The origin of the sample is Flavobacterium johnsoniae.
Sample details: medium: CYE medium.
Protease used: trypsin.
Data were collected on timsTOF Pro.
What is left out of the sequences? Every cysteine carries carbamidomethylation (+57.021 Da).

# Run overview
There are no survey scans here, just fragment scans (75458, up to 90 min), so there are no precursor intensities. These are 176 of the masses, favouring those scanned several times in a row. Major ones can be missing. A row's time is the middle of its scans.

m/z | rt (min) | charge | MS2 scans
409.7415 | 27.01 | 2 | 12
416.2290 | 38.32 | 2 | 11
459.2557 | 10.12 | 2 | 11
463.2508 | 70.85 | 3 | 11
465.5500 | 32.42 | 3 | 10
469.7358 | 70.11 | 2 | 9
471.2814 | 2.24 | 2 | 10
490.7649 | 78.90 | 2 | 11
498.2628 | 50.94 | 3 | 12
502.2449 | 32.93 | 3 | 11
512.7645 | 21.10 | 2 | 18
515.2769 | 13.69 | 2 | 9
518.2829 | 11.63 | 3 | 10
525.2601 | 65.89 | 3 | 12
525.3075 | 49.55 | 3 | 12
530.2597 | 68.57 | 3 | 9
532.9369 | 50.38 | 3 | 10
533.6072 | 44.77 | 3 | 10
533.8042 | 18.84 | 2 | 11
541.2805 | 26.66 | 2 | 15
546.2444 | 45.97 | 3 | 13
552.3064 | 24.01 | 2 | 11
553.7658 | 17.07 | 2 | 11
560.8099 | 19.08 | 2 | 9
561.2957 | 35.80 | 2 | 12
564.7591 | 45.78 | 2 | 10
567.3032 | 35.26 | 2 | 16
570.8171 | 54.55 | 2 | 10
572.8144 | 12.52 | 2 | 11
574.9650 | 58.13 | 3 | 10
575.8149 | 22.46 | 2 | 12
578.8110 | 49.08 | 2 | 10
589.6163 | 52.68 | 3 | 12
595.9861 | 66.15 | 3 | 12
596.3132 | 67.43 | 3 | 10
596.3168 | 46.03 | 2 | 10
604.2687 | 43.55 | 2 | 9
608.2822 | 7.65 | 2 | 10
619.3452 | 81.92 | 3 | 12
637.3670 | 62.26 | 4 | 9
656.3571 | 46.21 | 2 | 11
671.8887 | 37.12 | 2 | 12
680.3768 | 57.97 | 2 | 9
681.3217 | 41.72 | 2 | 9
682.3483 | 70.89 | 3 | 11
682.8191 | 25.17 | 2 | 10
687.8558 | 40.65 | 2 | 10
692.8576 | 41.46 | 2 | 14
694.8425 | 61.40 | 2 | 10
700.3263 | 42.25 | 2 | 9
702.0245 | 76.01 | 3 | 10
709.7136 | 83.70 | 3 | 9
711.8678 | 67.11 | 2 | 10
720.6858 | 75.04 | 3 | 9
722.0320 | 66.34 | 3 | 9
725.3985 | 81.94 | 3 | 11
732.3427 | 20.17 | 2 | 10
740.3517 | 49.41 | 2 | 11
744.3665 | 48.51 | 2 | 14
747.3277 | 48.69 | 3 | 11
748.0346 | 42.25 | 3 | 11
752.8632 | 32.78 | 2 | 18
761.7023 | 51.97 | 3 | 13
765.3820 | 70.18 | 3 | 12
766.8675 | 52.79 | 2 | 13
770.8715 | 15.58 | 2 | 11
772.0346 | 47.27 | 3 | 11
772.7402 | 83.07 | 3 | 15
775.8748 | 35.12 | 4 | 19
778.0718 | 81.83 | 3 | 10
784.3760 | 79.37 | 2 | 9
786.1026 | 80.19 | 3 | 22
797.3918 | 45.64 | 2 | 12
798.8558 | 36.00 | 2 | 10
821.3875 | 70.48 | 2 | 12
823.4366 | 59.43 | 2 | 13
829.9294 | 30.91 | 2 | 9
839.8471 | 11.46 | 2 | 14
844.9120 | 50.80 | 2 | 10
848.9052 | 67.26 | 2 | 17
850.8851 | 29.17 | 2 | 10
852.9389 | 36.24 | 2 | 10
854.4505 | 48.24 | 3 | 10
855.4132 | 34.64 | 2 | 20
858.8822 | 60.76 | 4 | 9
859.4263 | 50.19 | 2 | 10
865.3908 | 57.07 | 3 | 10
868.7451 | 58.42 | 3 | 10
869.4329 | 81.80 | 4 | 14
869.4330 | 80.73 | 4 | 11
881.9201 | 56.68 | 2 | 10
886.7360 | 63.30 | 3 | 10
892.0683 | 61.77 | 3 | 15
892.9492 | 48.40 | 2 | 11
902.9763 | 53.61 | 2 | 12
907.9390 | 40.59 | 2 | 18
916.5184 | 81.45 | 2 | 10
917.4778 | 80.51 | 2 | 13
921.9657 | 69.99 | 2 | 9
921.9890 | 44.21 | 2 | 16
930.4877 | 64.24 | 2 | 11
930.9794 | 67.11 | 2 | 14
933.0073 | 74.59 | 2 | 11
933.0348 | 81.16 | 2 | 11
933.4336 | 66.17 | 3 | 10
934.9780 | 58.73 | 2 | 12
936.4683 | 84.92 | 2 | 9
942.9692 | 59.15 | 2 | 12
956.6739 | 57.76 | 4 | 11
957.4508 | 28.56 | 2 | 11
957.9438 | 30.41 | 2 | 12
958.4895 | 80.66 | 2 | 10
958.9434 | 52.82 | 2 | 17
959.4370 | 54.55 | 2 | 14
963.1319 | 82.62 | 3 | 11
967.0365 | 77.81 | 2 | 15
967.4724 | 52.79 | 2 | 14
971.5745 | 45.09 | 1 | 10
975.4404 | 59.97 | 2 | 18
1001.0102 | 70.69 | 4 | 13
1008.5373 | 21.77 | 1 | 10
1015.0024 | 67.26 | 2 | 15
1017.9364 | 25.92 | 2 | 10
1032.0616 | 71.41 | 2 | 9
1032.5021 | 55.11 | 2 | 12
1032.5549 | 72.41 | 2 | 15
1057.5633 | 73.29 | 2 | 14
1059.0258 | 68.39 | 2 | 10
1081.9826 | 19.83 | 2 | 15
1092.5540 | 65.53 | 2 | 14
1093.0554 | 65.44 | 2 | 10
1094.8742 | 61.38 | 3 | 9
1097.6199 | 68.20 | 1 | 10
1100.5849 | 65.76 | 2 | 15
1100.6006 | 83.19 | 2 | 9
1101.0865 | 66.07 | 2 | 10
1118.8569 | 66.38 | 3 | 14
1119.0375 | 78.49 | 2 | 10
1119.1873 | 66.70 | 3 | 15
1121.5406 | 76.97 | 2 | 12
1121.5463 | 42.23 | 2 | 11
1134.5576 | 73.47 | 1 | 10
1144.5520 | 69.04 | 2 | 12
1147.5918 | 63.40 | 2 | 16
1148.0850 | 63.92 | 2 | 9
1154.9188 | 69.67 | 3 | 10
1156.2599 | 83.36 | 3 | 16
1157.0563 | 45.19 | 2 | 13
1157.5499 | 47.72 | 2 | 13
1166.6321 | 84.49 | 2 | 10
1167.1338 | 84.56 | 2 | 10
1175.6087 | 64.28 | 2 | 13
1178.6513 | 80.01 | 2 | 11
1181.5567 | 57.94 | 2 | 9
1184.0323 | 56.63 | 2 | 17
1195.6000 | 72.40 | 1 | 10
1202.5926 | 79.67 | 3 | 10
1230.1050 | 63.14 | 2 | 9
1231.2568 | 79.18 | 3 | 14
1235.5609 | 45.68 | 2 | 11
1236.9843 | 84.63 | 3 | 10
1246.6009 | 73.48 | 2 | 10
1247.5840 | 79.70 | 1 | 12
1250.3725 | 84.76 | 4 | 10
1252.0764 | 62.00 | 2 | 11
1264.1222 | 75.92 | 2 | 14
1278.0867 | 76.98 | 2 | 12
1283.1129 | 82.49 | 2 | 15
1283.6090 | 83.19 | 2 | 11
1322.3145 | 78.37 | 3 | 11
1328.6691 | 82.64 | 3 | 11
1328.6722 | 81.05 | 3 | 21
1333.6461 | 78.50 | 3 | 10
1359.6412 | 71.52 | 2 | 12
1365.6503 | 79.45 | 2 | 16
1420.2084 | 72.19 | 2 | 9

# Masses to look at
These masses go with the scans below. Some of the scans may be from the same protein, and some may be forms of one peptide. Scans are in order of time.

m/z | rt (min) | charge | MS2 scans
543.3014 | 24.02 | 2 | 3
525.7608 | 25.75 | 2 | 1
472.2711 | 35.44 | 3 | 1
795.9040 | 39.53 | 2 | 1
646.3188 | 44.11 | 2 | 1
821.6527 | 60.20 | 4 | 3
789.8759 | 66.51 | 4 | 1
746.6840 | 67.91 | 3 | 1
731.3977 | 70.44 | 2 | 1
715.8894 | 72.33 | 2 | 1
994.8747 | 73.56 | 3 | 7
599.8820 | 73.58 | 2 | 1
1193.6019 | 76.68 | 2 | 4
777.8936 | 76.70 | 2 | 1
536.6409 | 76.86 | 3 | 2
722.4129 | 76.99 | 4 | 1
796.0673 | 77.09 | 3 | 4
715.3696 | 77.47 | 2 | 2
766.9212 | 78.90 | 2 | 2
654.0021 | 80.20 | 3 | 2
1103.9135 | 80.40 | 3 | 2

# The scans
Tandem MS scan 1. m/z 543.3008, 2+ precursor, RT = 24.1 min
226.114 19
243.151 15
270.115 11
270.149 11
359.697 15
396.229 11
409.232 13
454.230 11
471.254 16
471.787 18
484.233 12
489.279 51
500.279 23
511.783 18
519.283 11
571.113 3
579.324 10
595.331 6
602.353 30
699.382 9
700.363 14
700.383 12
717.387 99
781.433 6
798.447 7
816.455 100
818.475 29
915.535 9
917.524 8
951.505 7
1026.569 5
Peptide: none found

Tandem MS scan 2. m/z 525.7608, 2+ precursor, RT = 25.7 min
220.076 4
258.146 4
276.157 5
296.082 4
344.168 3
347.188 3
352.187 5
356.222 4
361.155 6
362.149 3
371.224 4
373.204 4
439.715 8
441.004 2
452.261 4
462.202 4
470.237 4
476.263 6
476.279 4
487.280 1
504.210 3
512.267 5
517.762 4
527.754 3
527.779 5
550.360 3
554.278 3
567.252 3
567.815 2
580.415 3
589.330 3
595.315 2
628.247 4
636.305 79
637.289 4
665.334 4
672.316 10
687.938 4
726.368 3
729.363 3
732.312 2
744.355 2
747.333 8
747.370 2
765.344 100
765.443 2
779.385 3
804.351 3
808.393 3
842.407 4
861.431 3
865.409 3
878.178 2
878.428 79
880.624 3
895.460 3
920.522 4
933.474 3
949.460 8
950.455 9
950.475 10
Peptide: TALECSLEK - 98%
Source protein: Hypothetical lipoprotein (Fjoh_2621, A5FGL7)
Assignments:
258.146 y2-H2O+
276.157 y2+
361.155 internal CSL
371.224 y3-H2O+
439.715 y7++
476.279 y4+
636.305 y5+
747.333 y6-H2O+
765.344 y6+
878.428 y7+
949.460 y8+
950.455 y8+ M+1

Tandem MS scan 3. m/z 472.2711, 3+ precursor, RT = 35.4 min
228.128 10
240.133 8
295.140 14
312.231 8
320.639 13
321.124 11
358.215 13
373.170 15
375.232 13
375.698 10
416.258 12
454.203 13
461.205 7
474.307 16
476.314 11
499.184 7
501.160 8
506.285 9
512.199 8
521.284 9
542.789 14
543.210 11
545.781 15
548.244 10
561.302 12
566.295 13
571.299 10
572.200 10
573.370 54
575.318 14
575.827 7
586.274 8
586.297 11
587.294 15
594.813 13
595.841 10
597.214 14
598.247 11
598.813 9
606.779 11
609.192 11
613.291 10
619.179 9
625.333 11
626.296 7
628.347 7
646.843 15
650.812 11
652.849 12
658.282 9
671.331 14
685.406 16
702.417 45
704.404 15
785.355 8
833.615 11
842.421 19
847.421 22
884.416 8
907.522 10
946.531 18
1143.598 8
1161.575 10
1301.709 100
Peptide: ILNEDKEVVLSR - 99%
Source protein: Type 9 secretion system plug protein N-terminal domain-containing protein (SAMN05444388_101146, A0A1M5FX00)
Assignments:
358.215 y3-NH3+
373.170 internal EDK
375.232 y3+
474.307 y4+
573.370 y5+
586.297 y10-NH3++
594.813 y10++
702.417 y6+
842.421 b7+
1301.709 y11+

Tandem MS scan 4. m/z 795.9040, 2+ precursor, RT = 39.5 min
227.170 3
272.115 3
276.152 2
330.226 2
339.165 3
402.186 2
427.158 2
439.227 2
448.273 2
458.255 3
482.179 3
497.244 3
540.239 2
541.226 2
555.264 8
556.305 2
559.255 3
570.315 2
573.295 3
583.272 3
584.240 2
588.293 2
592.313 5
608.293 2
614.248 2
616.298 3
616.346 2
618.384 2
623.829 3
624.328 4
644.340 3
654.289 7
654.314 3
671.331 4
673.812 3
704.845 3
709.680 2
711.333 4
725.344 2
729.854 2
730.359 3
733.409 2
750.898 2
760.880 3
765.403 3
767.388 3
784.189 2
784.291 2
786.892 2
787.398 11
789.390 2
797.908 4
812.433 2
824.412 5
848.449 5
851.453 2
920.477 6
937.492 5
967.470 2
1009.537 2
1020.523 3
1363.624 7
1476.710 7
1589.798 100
Peptide: AICTHAILSGGAYEK - 99%
Source protein: ribose-phosphate diphosphokinase (SAMN05444388_101815, A0A1M6Q1E4)
Assignments:
276.152 y2+
439.227 y3+
573.295 y11++
583.272 b5+
623.829 y12++
624.328 y12++ M+1
654.314 b6+
711.333 y7+
767.388 b7+
786.892 precursor-H2O++
787.398 precursor-NH3++
824.412 y8+
920.477 y9-NH3+
937.492 y9+

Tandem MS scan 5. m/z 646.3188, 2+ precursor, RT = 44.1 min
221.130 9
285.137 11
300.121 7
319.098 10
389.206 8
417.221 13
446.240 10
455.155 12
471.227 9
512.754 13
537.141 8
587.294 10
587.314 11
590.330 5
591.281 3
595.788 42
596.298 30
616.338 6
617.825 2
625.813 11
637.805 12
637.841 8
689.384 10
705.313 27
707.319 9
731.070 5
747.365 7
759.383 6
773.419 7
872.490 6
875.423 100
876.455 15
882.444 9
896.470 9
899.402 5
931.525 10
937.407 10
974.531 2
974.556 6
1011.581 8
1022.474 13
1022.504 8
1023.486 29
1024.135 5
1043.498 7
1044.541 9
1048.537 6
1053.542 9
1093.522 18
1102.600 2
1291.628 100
Peptide: TPAFGLDTDQAR - 90%
Source protein: DoxX family membrane protein (BKM63_10120, A0A1J7CL33)
Assignments:
417.221 b4+
471.227 y4-H2O+
587.314 b6+
595.788 y11++
637.805 precursor-NH3++
705.313 y6+
875.423 y8+
1022.504 y9+
1093.522 y10+
1291.628 precursor+

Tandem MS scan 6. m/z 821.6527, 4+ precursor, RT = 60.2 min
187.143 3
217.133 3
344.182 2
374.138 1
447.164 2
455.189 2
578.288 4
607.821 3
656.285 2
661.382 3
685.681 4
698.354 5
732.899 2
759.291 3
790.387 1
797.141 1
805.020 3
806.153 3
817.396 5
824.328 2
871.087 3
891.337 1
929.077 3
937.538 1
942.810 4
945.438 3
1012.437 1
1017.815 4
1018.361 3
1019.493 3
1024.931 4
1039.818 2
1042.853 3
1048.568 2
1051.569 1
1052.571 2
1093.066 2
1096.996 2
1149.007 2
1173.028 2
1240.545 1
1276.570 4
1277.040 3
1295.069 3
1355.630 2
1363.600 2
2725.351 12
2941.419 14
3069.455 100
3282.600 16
Peptide: TIEDTNQNGQFDKNDVLHYNYIDLASKK - 90%
Source protein: EF-hand domain-containing protein (SAMN05444388_10398, A0A1M5KIX2)
Assignments:
187.143 a2+
344.182 b3+
607.821 y10++
656.285 b6-H2O+
661.382 y6+
732.899 y12++
817.396 precursor-NH3++++
937.538 y8+
1051.569 y9+
1363.600 b12+
3069.455 y26+

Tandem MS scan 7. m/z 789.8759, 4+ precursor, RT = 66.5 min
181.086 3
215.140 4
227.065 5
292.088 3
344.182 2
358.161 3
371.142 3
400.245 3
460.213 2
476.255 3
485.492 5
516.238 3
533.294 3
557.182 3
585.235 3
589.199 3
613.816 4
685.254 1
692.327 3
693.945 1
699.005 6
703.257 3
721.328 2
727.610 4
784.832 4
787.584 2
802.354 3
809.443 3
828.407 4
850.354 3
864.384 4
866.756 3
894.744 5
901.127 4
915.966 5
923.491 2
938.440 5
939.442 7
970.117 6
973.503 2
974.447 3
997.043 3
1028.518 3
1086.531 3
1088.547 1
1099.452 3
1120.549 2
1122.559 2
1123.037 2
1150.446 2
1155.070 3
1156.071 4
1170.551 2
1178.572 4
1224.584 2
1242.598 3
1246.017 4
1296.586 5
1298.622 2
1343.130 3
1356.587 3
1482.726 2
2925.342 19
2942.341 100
Peptide: TIEDTNQN(deam)GQFDKNDVLHYNYIDLASK - 50%; alternatively TIEDTNQNGQFDKNDVLHYNYIDLASK as its M+1 isotope - 20%; alternatively TIEDTNQNGQFDKN(deam)DVLHYNYIDLASK - 10%
Source protein: EF-hand domain-containing protein (SAMN05444388_10398, A0A1M5KIX2), if the peptide is right
Assignments under the best match:
215.140 b2+
344.182 b3+
358.161 internal IED
533.294 y5+
802.354 b7+
809.443 y7+
828.407 y21+++
923.491 y8+
938.440 y24+++
1086.531 y9+
1120.549 y19++
2925.342 y25-NH3+
2942.341 y25+

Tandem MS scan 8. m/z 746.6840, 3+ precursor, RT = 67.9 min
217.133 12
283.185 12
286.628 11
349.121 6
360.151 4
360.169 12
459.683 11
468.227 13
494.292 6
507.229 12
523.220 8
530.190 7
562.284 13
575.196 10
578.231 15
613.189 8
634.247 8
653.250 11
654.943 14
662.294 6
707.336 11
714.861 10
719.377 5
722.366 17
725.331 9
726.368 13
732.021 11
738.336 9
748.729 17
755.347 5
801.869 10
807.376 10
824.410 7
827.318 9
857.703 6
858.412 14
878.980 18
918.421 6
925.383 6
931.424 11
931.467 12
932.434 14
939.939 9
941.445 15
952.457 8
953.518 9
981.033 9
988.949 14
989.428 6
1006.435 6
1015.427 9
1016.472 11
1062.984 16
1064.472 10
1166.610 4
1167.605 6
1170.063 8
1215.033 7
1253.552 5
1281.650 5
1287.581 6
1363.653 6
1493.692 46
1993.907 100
Peptide: IMDYSNSFNTLQVYSHYR - 99%
Source protein: Type 9 secretion system plug protein N-terminal domain-containing protein (SAMN05444388_101146, A0A1M5FX00)
Assignments:
217.133 a2+
468.227 y7-NH3++
523.220 b4+
562.284 y4+
707.336 y5-H2O+
725.331 y5+
807.376 y6-NH3+
824.410 y6+
858.412 y14++
931.424 y15-NH3++
939.939 y15++
952.457 y7+
988.949 y16-NH3++
1062.984 y17++
1166.610 y9+
1167.605 y9+ M+1
1993.907 y16+

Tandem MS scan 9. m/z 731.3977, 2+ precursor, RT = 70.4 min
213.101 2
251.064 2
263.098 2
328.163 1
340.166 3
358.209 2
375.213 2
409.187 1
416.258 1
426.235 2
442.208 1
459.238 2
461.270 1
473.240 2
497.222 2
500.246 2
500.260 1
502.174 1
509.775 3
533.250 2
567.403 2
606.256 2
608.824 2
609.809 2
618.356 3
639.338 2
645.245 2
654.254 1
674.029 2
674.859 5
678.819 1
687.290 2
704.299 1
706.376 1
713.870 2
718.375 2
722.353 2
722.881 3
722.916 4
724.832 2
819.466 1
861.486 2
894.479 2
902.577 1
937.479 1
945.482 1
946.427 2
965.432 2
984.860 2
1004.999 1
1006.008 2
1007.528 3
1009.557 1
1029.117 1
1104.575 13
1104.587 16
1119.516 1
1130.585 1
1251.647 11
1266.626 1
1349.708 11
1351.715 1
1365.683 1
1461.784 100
Peptide: LPFPNQFTTQIR - 99%
Source protein: Type 9 secretion system plug protein N-terminal domain-containing protein (SAMN05444388_101146, A0A1M5FX00)
Assignments:
358.209 b3+
416.258 y3+
618.356 y5+
674.859 y11++
722.881 precursor-NH3++
945.482 b8+
1007.528 y8+
1104.575 y9+
1251.647 y10+
1461.784 precursor+

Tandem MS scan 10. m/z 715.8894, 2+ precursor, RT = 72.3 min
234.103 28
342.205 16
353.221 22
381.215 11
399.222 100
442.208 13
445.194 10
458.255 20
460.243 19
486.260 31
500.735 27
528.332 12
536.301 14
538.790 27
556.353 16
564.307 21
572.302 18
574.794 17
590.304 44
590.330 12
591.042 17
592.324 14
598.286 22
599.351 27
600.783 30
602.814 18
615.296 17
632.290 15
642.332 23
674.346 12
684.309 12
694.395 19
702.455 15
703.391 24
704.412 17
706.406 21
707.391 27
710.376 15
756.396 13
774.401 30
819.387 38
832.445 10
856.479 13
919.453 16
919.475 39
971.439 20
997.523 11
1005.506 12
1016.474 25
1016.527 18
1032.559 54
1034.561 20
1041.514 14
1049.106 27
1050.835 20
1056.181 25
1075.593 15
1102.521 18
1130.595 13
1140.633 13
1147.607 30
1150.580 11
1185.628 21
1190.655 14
Peptide: LGIDISEIKSENL - 99%
Source protein: ArsR family transcriptional regulator (Fjoh_4694, A5FAS5)
Assignments:
342.205 internal IDI
381.215 b4-H2O+
399.222 b4+
445.194 y4-NH3+
460.243 y8++
572.302 y5-H2O+
590.304 y5+
599.351 b6+
703.391 y6+
707.391 precursor-NH3++
710.376 b7-H2O+
832.445 y7+
919.475 y8+
1032.559 y9+
1147.607 y10+
1185.628 b11+

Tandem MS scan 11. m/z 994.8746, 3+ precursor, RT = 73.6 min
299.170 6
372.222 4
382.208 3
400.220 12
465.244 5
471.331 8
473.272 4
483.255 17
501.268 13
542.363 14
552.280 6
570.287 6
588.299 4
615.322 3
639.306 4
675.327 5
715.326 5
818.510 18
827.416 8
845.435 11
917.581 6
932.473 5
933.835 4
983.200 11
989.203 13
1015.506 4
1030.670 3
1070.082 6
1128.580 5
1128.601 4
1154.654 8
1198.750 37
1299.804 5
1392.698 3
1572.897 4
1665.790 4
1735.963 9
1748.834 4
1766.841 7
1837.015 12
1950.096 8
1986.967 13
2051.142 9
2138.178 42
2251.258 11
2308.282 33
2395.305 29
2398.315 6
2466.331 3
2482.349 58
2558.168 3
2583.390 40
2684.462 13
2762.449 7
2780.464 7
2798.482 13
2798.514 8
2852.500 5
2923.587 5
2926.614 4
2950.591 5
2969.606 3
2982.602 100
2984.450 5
Peptide: LANTTSSGISTITYGDTTPALVYIAPVKK - 99%
Source protein: Hypothetical lipoprotein (Fjoh_0405, A5FMX3)
Assignments:
299.170 b3+
372.222 a4+
382.208 b4-H2O+
400.220 b4+
471.331 y4+
473.272 a5+
483.255 b5-H2O+
501.268 b5+
542.363 y5+
570.287 b6-H2O+
588.299 b6+
675.327 b7+
715.326 b8-NH3+
818.510 y7+
827.416 b9-H2O+
845.435 b9+
917.581 y8+
932.473 b10+
989.203 precursor-NH3+++
1015.506 b11-H2O+
1030.670 y9+
1128.580 b12-H2O+
1154.654 y22++
1198.750 y11+
1299.804 y12+
1392.698 b14-H2O+
1572.897 y15+
1665.790 b17-H2O+
1735.963 y16+
1766.841 b18-H2O+
1837.015 y17+
1950.096 y18+
2051.142 y19+
2138.178 y20+
2251.258 y21+
2308.282 y22+
2395.305 y23+
2482.349 y24+
2583.390 y25+
2684.462 y26+
2780.464 y27-H2O+
2798.482 y27+
2852.500 y28-NH3+
2982.602 precursor+

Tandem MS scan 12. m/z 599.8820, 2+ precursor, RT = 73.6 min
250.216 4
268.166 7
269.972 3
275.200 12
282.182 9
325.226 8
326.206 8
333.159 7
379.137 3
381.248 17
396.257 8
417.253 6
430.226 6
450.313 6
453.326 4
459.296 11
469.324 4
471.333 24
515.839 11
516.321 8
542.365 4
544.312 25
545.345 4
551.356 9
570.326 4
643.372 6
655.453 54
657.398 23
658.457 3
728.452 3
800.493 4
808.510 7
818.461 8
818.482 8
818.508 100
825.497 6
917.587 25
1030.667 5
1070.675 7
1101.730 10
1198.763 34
Relative to scan 11, the neutral mass is about 1783.85 Da lighter. The peaks in common include scan 11's y4+, y5+, y7+, y8+ and y9+.
Peptide: PALVYIAPVKK - 99%
Source protein: Hypothetical lipoprotein (Fjoh_0405, A5FMX3)
Assignments:
268.166 internal APV
282.182 b3+
325.226 internal PVK
381.248 b4+
459.296 y8++
471.333 y4+
515.839 y9++
516.321 a5+
542.365 y5+
544.312 b5+
551.356 y10++
655.453 y6+
657.398 b6+
818.508 y7+
825.497 b8+
917.587 y8+
1030.667 y9+
1198.763 precursor+

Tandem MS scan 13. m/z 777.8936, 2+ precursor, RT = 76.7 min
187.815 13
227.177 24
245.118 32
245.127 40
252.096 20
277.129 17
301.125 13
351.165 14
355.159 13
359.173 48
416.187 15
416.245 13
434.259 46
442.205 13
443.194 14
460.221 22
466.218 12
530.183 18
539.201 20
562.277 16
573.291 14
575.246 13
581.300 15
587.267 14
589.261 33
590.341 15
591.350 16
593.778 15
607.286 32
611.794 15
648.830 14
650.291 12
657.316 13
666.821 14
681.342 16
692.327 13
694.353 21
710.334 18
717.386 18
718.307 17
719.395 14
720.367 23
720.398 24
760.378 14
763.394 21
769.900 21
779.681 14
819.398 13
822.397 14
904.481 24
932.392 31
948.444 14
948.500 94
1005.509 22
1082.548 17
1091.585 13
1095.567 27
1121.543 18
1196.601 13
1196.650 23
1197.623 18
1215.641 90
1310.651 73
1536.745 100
Peptide: PFNTFTQEGVTVSK - 99%
Source protein: Hypothetical lipoprotein (Fjoh_0405, A5FMX3)
Assignments:
245.127 b2+
359.173 b3+
416.245 y4-H2O+
434.259 y4+
442.205 b4-H2O+
443.194 b4-NH3+
460.221 b4+
590.341 y6+
607.286 b5+
719.395 y7+
720.367 y13-H2O++
948.500 y9+
1095.567 y10+
1121.543 b10+
1196.601 y11+
1310.651 y12+

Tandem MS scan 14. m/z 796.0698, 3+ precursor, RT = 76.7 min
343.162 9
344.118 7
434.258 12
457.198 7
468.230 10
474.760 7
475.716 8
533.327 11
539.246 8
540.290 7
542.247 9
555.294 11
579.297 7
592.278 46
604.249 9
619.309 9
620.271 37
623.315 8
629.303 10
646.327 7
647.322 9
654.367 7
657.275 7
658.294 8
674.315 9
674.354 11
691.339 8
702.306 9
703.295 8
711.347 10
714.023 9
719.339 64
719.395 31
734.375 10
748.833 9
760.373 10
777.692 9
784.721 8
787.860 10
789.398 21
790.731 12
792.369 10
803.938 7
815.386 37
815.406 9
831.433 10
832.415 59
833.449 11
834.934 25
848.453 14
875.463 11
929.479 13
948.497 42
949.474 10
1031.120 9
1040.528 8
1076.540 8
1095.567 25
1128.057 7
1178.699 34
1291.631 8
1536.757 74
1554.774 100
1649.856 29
Against scan 13, this peptide measures about 831.41 Da heavier. The peaks in common include that scan's y4+, y7+, y9+ and y10+. Moved by the same mass: scan 13's b2+ to 1076.540 (b9+ here), b4+ to 1291.631 (b11+ here).
Peptide: LDNNYVLPFNTFTQEGVTVSK - 99%
Source protein: Hypothetical lipoprotein (Fjoh_0405, A5FMX3)
Assignments:
343.162 b3+
344.118 internal DNN
434.258 y4+
457.198 b4+
474.760 y9++
533.327 y5+
620.271 b5+
647.322 y12-NH3++
691.339 a6+
702.306 b6-NH3+
719.339 b6+
719.395 y7+
815.386 b7-NH3+
832.415 b7+
875.463 y16-NH3++
929.479 b8+
948.497 y9+
1076.540 b9+
1095.567 y10+
1128.057 y20-H2O++
1291.631 b11+
1536.757 y14-H2O+
1554.774 y14+
1649.856 y15-H2O+

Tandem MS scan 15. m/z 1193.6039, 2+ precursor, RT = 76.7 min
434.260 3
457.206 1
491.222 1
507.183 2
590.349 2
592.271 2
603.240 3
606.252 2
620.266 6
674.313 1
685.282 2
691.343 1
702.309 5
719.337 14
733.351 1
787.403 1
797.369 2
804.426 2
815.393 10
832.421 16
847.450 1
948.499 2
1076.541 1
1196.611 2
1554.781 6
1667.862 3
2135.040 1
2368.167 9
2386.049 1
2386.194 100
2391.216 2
Same neutral mass as scan 14, at another charge and at about the same time. The peaks in common include that scan's b4+, b5+, b6+, b7+, b9+, y4+, y9+ and y14+.
Peptide: LDNNYVLPFNTFTQEGVTVSK - 99%
Source protein: Hypothetical lipoprotein (Fjoh_0405, A5FMX3)
Assignments:
434.260 y4+
457.206 b4+
491.222 internal NNYV
507.183 internal DNNY
590.349 y6+
592.271 a5+
603.240 b5-NH3+
620.266 b5+
691.343 a6+
702.309 b6-NH3+
719.337 b6+
804.426 a7+
815.393 b7-NH3+
832.421 b7+
847.450 y8+
948.499 y9+
1076.541 b9+
1196.611 y11+
1554.781 y14+
1667.862 y15+
2135.040 b19-H2O+
2386.194 precursor+

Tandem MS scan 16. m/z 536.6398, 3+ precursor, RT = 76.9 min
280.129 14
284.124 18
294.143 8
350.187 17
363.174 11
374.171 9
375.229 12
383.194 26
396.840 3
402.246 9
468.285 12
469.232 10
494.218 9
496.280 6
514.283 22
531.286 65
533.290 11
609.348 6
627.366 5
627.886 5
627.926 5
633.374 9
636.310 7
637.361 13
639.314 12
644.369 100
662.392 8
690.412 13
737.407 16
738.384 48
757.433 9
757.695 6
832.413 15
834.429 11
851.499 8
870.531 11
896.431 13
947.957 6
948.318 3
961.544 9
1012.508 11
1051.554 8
Peptide: NLQPGEVLLLENLR - 90%
Source protein: Phosphoglycerate kinase (pgk, A0A1M6PP41)
Assignments:
284.124 internal PGE
383.194 internal PGEV
402.246 y3+
531.286 y4+
639.314 b6+
644.369 y5+
738.384 b7+
834.429 b8-NH3+
870.531 y7+

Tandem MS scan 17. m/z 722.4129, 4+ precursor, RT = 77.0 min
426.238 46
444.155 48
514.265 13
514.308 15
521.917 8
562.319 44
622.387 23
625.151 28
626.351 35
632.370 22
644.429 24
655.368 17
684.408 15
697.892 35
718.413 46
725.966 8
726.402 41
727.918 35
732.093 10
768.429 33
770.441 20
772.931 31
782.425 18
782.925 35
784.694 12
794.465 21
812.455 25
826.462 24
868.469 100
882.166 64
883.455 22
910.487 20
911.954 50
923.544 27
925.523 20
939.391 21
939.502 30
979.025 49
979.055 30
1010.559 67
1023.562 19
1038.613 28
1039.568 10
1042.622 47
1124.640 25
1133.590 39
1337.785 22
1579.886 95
Peptide: IEAAKPTIDAILAQGGSVILMSHLGRPK - 90%
Source protein: Phosphoglycerate kinase (pgk, A0A1M6PP41)
Assignments:
562.319 b11++
697.892 y13++
718.413 b14++
726.402 y14++
794.465 y7+
868.469 b18++
882.166 y26+++
939.502 b9+
1010.559 b10+
1023.562 y20-NH3++
1337.785 y12+
1579.886 y15+

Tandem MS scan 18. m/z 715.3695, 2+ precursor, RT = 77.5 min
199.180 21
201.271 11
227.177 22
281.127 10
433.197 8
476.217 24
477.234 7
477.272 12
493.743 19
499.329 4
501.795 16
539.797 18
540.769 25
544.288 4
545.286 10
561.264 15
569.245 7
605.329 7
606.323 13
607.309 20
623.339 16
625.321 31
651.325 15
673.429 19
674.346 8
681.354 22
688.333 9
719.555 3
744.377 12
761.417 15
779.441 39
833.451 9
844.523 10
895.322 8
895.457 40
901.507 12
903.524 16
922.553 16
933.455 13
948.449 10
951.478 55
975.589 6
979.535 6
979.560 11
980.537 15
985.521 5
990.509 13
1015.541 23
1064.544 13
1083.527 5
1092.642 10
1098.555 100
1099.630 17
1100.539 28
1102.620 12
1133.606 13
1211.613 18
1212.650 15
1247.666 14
Peptide: AFLFGDGVFETVK - 99%
Source protein: branched-chain-amino-acid transaminase (SAMN05444388_103123, A0A1M5KL88)
Assignments:
540.769 y10-H2O++
605.329 y5-H2O+
606.323 y11++
623.339 y5+
651.325 b6+
761.417 y7-H2O+
779.441 y7+
933.455 y9-H2O+
951.478 y9+
1083.527 b10+
1098.555 y10+
1211.613 y11+

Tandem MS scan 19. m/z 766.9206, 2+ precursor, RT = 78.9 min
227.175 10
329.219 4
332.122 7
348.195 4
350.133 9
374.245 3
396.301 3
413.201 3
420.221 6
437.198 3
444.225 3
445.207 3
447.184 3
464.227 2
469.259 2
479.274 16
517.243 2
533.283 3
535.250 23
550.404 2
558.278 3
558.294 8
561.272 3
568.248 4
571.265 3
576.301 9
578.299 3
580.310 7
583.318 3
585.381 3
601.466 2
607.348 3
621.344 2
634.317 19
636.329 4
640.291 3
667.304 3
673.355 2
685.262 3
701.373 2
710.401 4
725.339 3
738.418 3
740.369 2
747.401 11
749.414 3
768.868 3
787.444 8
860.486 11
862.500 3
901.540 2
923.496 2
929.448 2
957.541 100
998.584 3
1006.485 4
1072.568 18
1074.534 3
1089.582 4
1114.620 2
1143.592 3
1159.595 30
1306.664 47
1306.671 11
Peptide: LIFSDPIIVDSWK - 99%
Source protein: Nucleotide-diphospho-sugar transferase (SAMN05444388_105259, A0A1M5P715)
Assignments:
227.175 b2+
332.122 internal FSD-H2O
350.133 internal FSD
374.245 b3+
413.201 internal SDPI
420.221 y3+
447.184 internal FSDP
479.274 y8++
517.243 y4-H2O+
535.250 y4+
558.294 b5-H2O+
576.301 b5+
580.310 y10++
634.317 y5+
673.355 b6+
701.373 y12-H2O++
747.401 y6+
860.486 y7+
957.541 y8+
998.584 b9+
1072.568 y9+
1159.595 y10+
1306.664 y11+

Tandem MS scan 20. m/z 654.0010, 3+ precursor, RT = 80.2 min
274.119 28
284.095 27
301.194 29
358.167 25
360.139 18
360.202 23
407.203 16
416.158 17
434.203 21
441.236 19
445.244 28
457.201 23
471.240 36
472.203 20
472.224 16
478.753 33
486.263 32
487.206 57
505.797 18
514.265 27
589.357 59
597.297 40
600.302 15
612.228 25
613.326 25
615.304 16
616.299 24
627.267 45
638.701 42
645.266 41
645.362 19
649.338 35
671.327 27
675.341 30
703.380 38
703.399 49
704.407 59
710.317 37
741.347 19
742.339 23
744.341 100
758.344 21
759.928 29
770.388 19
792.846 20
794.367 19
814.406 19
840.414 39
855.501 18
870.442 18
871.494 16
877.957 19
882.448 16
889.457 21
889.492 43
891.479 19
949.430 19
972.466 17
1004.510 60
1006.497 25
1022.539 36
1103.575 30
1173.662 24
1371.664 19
Peptide: VSADLEELVDWNLIESK - 99%
Source protein: EF-hand domain-containing protein (SAMN05444388_10398, A0A1M5KIX2)
Assignments:
416.158 internal DWN
445.244 y7++
486.263 b5+
487.206 internal DLEE
514.265 internal LVDW
589.357 y5+
597.297 b6-H2O+
615.304 b6+
703.399 y6+
744.341 b7+
889.492 y7+
1004.510 y8+
1103.575 y9+
1371.664 b12+

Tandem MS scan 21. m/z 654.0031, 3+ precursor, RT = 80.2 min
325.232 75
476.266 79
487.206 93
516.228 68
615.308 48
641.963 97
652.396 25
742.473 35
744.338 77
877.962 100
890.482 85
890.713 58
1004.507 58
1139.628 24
The same precursor as scan 20 and at about the same time. Recurring here: that scan's b6+, b7+ and y8+.
Peptide: VSADLEELVDWNLIESK - 90%
Source protein: EF-hand domain-containing protein (SAMN05444388_10398, A0A1M5KIX2)
Assignments:
476.266 y4+
487.206 internal DLEE
615.308 b6+
744.338 b7+
1004.507 y8+

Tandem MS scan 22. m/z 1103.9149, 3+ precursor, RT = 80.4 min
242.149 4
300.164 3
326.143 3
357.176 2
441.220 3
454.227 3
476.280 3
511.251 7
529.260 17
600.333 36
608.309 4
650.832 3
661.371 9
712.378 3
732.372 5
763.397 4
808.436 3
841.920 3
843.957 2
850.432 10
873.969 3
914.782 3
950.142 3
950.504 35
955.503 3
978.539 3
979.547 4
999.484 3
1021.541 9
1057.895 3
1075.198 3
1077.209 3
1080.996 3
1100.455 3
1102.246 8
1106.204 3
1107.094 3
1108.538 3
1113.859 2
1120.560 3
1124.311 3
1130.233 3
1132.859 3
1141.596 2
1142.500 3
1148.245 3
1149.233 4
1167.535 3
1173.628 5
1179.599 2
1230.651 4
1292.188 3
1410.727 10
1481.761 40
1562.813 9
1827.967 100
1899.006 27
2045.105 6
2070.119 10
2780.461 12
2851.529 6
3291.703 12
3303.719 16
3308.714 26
Peptide: unidentified
Some peaks fit a peptide that may have been co-isolated: ADIGTAPTAANSGIGIAPPAPLNAFGISYPLQDK/3 at m/z 1103.58, with b4+ 357.176, b6+ 529.260, y5+ 600.333, y6+ 763.397, y7+ 850.432, b16+ 1410.727, b17+ 1481.761, y14+ 1562.813, y17+ 1827.967, y18+ 1899.006, y28+ 2780.461

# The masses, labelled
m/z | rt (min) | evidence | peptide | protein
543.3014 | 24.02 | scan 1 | unknown | -
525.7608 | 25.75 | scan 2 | TALECSLEK | Hypothetical lipoprotein (A5FGL7)
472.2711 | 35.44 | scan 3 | ILNEDKEVVLSR | Type 9 secretion system plug protein N-terminal domain-containing protein (A0A1M5FX00)
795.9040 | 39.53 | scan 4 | AICTHAILSGGAYEK | ribose-phosphate diphosphokinase (A0A1M6Q1E4)
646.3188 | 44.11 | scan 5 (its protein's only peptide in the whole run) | TPAFGLDTDQAR | DoxX family membrane protein (A0A1J7CL33) (rests on one peptide)
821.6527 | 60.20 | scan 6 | TIEDTNQNGQFDKNDVLHYNYIDLASKK | EF-hand domain-containing protein (A0A1M5KIX2)
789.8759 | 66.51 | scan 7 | TIEDTNQN(deam)GQFDKNDVLHYNYIDLASK (uncertain) | EF-hand domain-containing protein (A0A1M5KIX2), if the peptide is right
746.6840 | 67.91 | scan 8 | IMDYSNSFNTLQVYSHYR | Type 9 secretion system plug protein N-terminal domain-containing protein (A0A1M5FX00)
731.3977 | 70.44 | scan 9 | LPFPNQFTTQIR | Type 9 secretion system plug protein N-terminal domain-containing protein (A0A1M5FX00)
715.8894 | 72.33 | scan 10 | LGIDISEIKSENL | ArsR family transcriptional regulator (A5FAS5)
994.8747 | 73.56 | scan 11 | LANTTSSGISTITYGDTTPALVYIAPVKK | Hypothetical lipoprotein (A5FMX3)
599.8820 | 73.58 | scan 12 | PALVYIAPVKK | Hypothetical lipoprotein (A5FMX3)
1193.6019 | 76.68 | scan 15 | LDNNYVLPFNTFTQEGVTVSK | Hypothetical lipoprotein (A5FMX3)
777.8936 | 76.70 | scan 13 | PFNTFTQEGVTVSK | Hypothetical lipoprotein (A5FMX3)
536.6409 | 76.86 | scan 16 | NLQPGEVLLLENLR | pgk
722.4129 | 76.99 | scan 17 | IEAAKPTIDAILAQGGSVILMSHLGRPK | pgk
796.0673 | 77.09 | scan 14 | LDNNYVLPFNTFTQEGVTVSK | Hypothetical lipoprotein (A5FMX3)
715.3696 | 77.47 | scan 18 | AFLFGDGVFETVK | branched-chain-amino-acid transaminase (A0A1M5KL88)
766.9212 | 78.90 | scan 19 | LIFSDPIIVDSWK | Nucleotide-diphospho-sugar transferase (A0A1M5P715)
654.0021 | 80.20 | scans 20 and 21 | VSADLEELVDWNLIESK | EF-hand domain-containing protein (A0A1M5KIX2)
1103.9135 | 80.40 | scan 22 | unknown | -

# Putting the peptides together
- Scans 3, 8 and 9: 3 peptides of Type 9 secretion system plug protein N-terminal domain-containing protein (SAMN05444388_101146, A0A1M5FX00). These scans cover residues 99-128 and 137-148 of its 419 residues.
- Scans 6, 20 and 21: 2 peptides of EF-hand domain-containing protein (SAMN05444388_10398, A0A1M5KIX2). These scans cover residues 188-204 and 211-238 of its 247 residues. Scan 7 may belong here too.
- Scans 11, 12, 13, 14 and 15: 4 peptides of Hypothetical lipoprotein (Fjoh_0405, A5FMX3). These scans cover residues 46-66 and 164-192 of its 272 residues.
- Scans 16 and 17: 2 peptides of Phosphoglycerate kinase (pgk, A0A1M6PP41). These scans cover residues 36-63 and 103-116 of its 395 residues.